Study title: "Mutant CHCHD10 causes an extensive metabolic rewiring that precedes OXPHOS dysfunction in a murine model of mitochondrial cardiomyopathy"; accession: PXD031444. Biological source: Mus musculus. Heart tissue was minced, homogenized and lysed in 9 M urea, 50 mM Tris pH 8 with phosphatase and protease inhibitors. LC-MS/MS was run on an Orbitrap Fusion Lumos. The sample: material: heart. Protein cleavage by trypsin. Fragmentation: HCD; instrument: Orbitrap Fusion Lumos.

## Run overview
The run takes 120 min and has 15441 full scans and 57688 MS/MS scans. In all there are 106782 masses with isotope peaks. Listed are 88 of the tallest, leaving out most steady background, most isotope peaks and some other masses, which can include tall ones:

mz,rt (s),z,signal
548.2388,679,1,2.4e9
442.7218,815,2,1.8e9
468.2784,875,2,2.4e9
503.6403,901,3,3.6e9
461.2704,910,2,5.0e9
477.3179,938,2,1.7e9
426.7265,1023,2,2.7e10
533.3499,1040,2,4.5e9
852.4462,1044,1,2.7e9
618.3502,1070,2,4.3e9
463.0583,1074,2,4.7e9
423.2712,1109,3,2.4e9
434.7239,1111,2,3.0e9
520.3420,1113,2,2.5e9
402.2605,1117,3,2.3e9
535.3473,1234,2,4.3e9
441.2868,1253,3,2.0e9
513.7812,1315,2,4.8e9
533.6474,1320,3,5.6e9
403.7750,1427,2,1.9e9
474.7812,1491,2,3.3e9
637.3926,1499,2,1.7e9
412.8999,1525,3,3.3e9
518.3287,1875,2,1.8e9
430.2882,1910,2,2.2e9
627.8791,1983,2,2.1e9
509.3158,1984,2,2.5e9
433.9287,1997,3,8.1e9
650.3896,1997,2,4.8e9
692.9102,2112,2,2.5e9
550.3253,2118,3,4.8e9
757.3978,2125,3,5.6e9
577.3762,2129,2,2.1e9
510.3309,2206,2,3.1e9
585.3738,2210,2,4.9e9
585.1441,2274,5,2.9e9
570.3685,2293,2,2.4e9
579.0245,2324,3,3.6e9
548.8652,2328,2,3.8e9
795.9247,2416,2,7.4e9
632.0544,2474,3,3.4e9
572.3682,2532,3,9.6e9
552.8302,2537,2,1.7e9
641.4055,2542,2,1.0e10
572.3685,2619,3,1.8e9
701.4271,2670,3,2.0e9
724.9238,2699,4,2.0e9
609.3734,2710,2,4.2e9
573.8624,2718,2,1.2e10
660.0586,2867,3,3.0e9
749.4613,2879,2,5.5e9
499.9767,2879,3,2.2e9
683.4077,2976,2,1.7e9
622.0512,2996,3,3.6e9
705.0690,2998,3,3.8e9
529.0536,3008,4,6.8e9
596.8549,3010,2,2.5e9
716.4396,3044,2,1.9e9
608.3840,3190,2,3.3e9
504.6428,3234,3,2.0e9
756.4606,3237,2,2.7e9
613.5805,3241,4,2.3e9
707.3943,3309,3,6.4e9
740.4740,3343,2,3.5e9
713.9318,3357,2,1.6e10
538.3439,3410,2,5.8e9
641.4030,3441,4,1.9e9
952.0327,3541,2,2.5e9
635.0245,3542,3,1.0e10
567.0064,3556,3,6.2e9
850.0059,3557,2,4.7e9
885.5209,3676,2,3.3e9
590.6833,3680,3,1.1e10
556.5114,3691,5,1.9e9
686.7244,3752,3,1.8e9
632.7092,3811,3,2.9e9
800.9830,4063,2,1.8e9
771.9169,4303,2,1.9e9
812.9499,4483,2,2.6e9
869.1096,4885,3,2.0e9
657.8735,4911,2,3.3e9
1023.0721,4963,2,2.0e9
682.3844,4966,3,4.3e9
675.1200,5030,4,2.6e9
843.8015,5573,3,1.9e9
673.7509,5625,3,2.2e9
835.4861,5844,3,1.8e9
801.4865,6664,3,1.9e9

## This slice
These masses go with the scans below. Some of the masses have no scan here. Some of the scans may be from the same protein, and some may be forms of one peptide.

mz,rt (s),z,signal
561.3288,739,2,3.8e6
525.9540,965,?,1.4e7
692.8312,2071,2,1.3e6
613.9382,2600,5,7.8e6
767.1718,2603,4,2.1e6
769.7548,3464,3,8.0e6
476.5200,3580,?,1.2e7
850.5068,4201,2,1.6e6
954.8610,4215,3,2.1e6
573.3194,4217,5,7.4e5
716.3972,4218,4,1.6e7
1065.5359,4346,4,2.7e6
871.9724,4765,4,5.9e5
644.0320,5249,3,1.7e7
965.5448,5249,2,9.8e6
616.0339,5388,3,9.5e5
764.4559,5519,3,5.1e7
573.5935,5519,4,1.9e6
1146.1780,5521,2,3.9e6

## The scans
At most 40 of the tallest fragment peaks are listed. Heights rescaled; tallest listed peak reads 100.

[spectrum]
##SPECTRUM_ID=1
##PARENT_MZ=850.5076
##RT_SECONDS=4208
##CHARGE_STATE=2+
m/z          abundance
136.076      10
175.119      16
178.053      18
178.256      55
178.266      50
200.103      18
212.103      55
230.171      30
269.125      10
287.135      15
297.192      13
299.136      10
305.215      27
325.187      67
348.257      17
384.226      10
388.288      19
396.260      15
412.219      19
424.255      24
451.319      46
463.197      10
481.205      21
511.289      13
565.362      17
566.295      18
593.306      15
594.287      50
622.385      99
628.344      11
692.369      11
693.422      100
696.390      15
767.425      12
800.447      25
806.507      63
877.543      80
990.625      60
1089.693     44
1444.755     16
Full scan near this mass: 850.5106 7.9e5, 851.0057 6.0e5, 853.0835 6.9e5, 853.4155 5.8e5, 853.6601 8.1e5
Possible identities:
- QASPNIVIALAGNK(tmtpro): 99%
Source protein: Ras-related protein Rab-5C (Rab5c, P35278)
Labelled peaks:
200.103,b2
212.103,int(PN)
269.125,b3-H2O
287.135,b3
299.136,int(SPN)
305.215,tag ion
325.187,int(PNI)
412.219,int(SPNI)
424.255,int(PNIV)
451.319,y1
481.205,b5-NH3
565.362,y2
593.306,b6-H2O
594.287,b6-NH3
622.385,y3
692.369,b7-H2O
693.422,y4
806.507,y5
877.543,y6
990.625,y7
1089.693,y8

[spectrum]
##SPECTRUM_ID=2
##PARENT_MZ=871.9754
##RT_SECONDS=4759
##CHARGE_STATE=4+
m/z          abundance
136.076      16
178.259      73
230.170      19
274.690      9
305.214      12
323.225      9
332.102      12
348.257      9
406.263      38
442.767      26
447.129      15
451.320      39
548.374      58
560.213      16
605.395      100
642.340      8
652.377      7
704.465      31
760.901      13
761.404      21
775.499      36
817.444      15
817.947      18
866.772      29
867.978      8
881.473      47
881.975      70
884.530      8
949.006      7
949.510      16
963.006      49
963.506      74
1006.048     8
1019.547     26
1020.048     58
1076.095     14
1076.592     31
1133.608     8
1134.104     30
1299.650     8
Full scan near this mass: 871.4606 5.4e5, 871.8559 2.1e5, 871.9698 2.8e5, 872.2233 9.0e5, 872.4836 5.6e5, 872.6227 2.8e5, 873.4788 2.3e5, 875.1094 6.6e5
Possible identities:
- (tmtpro)-TPPQRPPPQGC(cam)LQYILDC(cam)NGIAVGPK(tmtpro): 99%
Source protein: Isoform IIb of Synapsin-2 (Syn2, Q64332-2)
Labelled peaks:
136.076,immonium Y
274.690,y2^2
305.214,tag ion
332.102,int(C(cam)NG)
406.263,b1
442.767,b5^2
447.129,int(DC(cam)NG)
451.320,y1
548.374,y2
605.395,y3
652.377,b9^2
704.465,y4
760.901,b11^2
761.404,b11^2+i
775.499,y5
817.444,b12^2
817.947,b12^2+i
881.473,b13^2
881.975,b13^2+i
884.530,b5
963.006,b14^2
963.506,b14^2+i
1019.547,b15^2
1020.048,b15^2+i
1076.095,b16^2
1076.592,b16^2+i
1133.608,b17^2

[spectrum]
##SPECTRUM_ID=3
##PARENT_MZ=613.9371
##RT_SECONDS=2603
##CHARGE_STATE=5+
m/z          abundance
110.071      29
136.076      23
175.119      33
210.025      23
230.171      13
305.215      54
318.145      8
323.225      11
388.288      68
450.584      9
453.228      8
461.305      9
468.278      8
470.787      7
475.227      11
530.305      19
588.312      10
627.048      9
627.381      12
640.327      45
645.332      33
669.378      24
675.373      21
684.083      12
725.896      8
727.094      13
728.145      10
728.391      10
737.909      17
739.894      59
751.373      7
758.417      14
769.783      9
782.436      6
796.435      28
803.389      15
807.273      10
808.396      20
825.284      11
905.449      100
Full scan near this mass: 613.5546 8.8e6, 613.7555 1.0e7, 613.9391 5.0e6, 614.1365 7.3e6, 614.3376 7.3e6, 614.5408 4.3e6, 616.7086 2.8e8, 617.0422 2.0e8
Possible identities:
- (tmtpro)-YGDYNK(tmtpro)EIHK(tmtpro)PGYLANDR: 99%
Source protein: Radixin (Rdx, P26043)
Labelled peaks:
110.071,immonium H
136.076,immonium Y
175.119,y1
305.215,tag ion
318.145,int(PGY)
453.228,y8^2
468.278,b1
475.227,y4
588.312,y5
640.327,b3
669.378,y9^2
675.373,b6^2
737.909,y10^2
739.894,b7^2
751.373,y6
796.435,b8^2
803.389,b4
808.396,y7
905.449,y8

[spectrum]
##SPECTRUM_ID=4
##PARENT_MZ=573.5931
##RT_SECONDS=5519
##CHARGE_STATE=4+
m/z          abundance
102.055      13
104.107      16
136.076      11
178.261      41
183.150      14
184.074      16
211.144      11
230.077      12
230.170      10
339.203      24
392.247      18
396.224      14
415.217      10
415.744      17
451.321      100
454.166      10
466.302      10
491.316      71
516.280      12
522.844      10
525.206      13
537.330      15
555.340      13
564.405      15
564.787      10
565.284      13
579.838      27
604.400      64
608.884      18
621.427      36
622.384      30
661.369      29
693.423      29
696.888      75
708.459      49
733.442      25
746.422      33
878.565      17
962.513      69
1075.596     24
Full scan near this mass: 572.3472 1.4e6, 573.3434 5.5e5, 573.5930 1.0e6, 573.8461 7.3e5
Possible identities:
- (tmtpro)-SVLEGGDIPLQGLSGLK(tmtpro): 99%
Source protein: Sorbin and SH3 domain-containing protein 1 (Sorbs1, Q62417)
Labelled peaks:
102.055,immonium E
183.150,int(IP-CO)
211.144,int(IP)
230.077,int(GGD)
339.203,int(PLQ)
392.247,b1
396.224,int(PLQG)
451.321,y1
491.316,b2
564.405,y2
604.400,b3
608.884,y9^2
621.427,y3
708.459,y4
733.442,b4
878.565,y6
962.513,b7
1075.596,b8

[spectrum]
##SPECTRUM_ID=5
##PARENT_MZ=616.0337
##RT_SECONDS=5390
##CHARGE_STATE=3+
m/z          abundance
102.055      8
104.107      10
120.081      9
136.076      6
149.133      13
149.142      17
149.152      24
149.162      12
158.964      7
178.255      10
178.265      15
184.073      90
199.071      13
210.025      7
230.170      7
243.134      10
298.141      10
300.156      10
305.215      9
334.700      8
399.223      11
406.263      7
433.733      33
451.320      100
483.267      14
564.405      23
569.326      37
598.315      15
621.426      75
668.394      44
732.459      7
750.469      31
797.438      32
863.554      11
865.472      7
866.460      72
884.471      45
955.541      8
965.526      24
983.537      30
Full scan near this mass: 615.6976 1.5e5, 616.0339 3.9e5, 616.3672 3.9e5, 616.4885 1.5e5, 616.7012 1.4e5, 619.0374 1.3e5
Possible identities:
- (tmtpro)-TYVESVLEGIK(tmtpro): 99%
Source protein: N6-Methyl-AMP deaminase (Mapda, Q80SY6)
Labelled peaks:
102.055,immonium E
136.076,immonium Y
243.134,int(LE)
300.156,int(LEG)
305.215,tag ion
399.223,int(VLEG)
406.263,b1
451.320,y1
564.405,y2
569.326,b2
621.426,y3
668.394,b3
732.459,y4-H2O
750.469,y4
797.438,b4
863.554,y5
866.460,b5-H2O
884.471,b5
955.541,a6
965.526,b6-H2O
983.537,b6

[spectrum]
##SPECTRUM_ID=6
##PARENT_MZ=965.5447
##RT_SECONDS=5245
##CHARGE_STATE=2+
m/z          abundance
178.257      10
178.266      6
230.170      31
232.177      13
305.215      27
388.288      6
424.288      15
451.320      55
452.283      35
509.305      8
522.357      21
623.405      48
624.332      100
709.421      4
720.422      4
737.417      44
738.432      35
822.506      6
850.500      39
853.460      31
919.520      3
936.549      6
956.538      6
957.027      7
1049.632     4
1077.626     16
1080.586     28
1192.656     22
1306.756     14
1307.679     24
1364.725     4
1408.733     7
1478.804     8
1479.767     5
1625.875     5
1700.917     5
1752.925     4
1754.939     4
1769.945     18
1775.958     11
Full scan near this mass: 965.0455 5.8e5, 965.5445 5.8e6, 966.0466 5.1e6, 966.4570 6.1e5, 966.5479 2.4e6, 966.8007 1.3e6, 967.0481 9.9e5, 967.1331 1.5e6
Possible identities:
- (tmtpro)-FGDLLNIDDTAK(tmtpro): 99%
Source protein: Sorbin and SH3 domain-containing protein 1 (Sorbs1, Q62417)
Labelled peaks:
305.215,tag ion
424.288,a1
451.320,y1
452.283,b1
509.305,b2
522.357,y2
623.405,y3
624.332,b3
709.421,a4
720.422,y4-H2O
737.417,b4
738.432,y4
822.506,a5
850.500,b5
853.460,y5
956.538,prec-H2O^2
957.027,prec-NH3^2
1049.632,a7
1077.626,b7
1080.586,y7
1192.656,b8
1306.756,y9
1307.679,b9
1408.733,b10
1478.804,y11
1479.767,b11

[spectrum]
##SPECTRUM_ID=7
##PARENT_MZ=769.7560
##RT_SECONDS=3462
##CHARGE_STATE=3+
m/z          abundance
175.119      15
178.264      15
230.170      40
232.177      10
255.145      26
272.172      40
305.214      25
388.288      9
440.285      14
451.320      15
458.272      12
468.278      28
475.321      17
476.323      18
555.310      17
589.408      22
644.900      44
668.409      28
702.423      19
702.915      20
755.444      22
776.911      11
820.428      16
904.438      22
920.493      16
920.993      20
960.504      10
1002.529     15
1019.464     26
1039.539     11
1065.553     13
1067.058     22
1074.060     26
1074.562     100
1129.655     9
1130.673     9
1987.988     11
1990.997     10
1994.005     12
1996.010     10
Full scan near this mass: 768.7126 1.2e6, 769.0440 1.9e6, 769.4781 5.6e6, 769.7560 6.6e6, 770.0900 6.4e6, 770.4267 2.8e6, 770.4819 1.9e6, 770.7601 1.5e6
Possible identities:
- (tmtpro)-YSFSDDTK(tmtpro)SPLSVPR: 99%
Source protein: Sorbin and SH3 domain-containing protein 1 (Sorbs1, Q62417)
Labelled peaks:
175.119,y1
255.145,y2-NH3
272.172,y2
305.214,tag ion
440.285,a1
458.272,y4
468.278,b1
555.310,b2
644.900,y9^2
668.409,y6
755.444,y7
776.911,b8^2
820.428,b9^2
904.438,b5
920.493,y14^2
920.993,y14^2+i
960.504,b12-NH3^2
1019.464,b6

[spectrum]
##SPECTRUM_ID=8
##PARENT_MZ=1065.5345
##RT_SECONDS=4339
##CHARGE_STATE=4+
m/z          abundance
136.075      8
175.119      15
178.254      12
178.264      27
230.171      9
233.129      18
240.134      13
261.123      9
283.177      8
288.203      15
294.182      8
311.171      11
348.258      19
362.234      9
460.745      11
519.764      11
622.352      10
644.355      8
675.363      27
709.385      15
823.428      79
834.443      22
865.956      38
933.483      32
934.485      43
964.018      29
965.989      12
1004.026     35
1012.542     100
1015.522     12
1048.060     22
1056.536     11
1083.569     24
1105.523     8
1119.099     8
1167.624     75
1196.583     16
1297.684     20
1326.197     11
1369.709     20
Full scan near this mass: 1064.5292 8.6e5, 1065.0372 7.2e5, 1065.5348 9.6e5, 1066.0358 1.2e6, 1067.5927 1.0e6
Possible identities:
- (tmtpro)-GPYSNPYSTSYSGPYPAAAPPVPASNYPTISRPLVC(cam)R: 90%
Source protein: Fibulin-5 (Fbln5, Q9WVH9)
Labelled peaks:
136.075,immonium Y
175.119,y1
233.129,int(PY-CO)
240.134,int(PAA)
261.123,int(PY)
294.182,int(PPV)
311.171,int(PAAA)
362.234,b1
622.352,b3
644.355,y5
675.363,y18^3
709.385,b4
823.428,b5
865.956,y15^2
964.018,y17^2
1004.026,y18-NH3^2
1012.542,y18^2
1048.060,y19^2
1119.099,y21^2
1167.624,y22^2
1297.684,y24^2
1326.197,y25^2
1369.709,y26^2

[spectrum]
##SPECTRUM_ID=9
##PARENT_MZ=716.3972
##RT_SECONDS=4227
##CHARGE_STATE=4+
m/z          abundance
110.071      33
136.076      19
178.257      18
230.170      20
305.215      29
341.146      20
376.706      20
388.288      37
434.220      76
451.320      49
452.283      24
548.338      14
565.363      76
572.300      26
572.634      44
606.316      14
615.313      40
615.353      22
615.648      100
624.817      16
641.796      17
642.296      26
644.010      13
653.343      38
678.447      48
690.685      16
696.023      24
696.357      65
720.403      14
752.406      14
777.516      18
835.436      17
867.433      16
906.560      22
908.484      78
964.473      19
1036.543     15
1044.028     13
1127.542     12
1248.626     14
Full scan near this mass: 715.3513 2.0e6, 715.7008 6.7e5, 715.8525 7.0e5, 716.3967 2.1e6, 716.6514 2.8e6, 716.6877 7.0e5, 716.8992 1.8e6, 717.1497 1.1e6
Possible identities:
- (tmtpro)-FYHDWNDK(tmtpro)EIEVLNK(tmtpro): 99%
Source protein: Obg-like ATPase 1 (Ola1, Q9CZ30)
Labelled peaks:
110.071,immonium H
136.076,immonium Y
305.215,tag ion
376.706,b3^2
434.220,b4^2
451.320,y1
452.283,b1
548.338,y2-NH3
565.363,y2
572.300,b8^3
572.634,b8^3+i
615.313,b9^3
641.796,b7^2
642.296,b7^2+i
678.447,y3
696.023,b11^3
752.406,b3
777.516,y4
867.433,b4
906.560,y5

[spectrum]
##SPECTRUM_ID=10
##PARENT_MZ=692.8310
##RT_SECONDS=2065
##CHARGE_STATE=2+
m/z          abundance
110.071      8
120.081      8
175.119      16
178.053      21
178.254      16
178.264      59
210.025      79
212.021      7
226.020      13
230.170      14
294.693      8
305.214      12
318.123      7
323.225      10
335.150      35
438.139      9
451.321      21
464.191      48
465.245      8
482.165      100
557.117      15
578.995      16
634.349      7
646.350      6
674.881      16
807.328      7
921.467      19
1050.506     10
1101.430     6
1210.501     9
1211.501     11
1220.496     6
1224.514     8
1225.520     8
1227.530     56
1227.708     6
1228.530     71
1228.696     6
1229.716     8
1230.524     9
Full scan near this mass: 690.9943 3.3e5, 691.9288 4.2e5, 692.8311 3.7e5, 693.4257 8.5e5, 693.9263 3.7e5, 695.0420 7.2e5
Possible identities:
- (tmtpro)-C(cam)IDIDEC(cam)R: 50%
- (tmtpro)-C(cam)LDIDEC(cam)R: 50%
The I/L forms fit the peaks equally well.
Source protein: Fibulin-5 (Fbln5, Q9WVH9) (or a close relative)
Labelled peaks for the leading candidate:
175.119,y1
305.214,tag ion
318.123,y2-NH3
335.150,y2
464.191,y3
465.245,b1
807.328,y6
921.467,b5
1050.506,b6

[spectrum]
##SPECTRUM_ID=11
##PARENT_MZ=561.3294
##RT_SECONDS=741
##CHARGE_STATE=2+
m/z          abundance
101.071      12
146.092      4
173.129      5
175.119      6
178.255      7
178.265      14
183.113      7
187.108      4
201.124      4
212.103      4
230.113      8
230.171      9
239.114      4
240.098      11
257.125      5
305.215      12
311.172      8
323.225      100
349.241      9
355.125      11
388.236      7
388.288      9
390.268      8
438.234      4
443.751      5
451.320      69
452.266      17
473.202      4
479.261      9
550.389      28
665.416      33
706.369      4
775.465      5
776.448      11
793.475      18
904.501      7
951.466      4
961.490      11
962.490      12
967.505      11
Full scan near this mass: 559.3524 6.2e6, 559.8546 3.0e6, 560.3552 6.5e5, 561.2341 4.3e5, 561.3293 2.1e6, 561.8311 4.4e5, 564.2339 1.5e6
Possible identities:
- VTQQDVK(tmtpro): 99%
Source protein: Radixin (Rdx, P26043)
Labelled peaks:
101.071,immonium Q
173.129,a2
183.113,b2-H2O
201.124,b2
212.103,int(TQ-H2O)
230.113,int(TQ)
257.125,int(QQ)
305.215,tag ion
311.172,b3-H2O
388.236,y4-H2O^2
451.320,y1
452.266,y5-H2O^2
473.202,int(TQQD)
550.389,y2
665.416,y3
775.465,y4-H2O
776.448,y4-NH3
793.475,y4
904.501,y5-NH3

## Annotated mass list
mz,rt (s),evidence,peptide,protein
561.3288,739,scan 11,VTQQDVK(tmtpro),Rdx
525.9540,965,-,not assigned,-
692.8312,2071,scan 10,(tmtpro)-C(cam)IDIDEC(cam)R (I or L uncertain),Fbln5 (or a close relative)
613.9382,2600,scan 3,(tmtpro)-YGDYNK(tmtpro)EIHK(tmtpro)PGYLANDR,Rdx
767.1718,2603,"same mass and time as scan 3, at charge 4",(tmtpro)-YGDYNK(tmtpro)EIHK(tmtpro)PGYLANDR,Rdx
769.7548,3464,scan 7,(tmtpro)-YSFSDDTK(tmtpro)SPLSVPR,Sorbs1
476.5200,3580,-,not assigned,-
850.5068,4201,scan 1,QASPNIVIALAGNK(tmtpro),Rab5c
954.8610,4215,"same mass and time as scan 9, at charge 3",(tmtpro)-FYHDWNDK(tmtpro)EIEVLNK(tmtpro),Ola1
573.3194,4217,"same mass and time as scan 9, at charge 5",(tmtpro)-FYHDWNDK(tmtpro)EIEVLNK(tmtpro),Ola1
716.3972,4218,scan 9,(tmtpro)-FYHDWNDK(tmtpro)EIEVLNK(tmtpro),Ola1
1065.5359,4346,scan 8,(tmtpro)-GPYSNPYSTSYSGPYPAAAPPVPASNYPTISRPLVC(cam)R,Fbln5
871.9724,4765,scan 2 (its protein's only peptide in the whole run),(tmtpro)-TPPQRPPPQGC(cam)LQYILDC(cam)NGIAVGPK(tmtpro),Syn2 (rests on one peptide)
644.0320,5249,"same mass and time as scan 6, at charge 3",(tmtpro)-FGDLLNIDDTAK(tmtpro),Sorbs1
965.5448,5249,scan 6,(tmtpro)-FGDLLNIDDTAK(tmtpro),Sorbs1
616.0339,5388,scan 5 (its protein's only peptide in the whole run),(tmtpro)-TYVESVLEGIK(tmtpro),Mapda (rests on one peptide)
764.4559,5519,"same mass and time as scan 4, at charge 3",(tmtpro)-SVLEGGDIPLQGLSGLK(tmtpro),Sorbs1
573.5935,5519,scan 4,(tmtpro)-SVLEGGDIPLQGLSGLK(tmtpro),Sorbs1
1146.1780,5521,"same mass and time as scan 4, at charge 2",(tmtpro)-SVLEGGDIPLQGLSGLK(tmtpro),Sorbs1

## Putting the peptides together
- Scans 3 and 11: 2 peptides of Radixin (Rdx, P26043). These scans cover residues 65-71 and 134-151 of its 583 residues.
- Scans 4, 6 and 7: 3 peptides of Sorbin and SH3 domain-containing protein 1 (Sorbs1, Q62417). These scans cover residues 253-267, 451-467 and 1033-1044 of its 1290 residues.
- Scans 8 and 10: 2 peptides of Fibulin-5 (Fbln5, Q9WVH9). These scans cover residues 40-47 and 78-114 of its 448 residues. 1 of the peptides could also come from a close relative.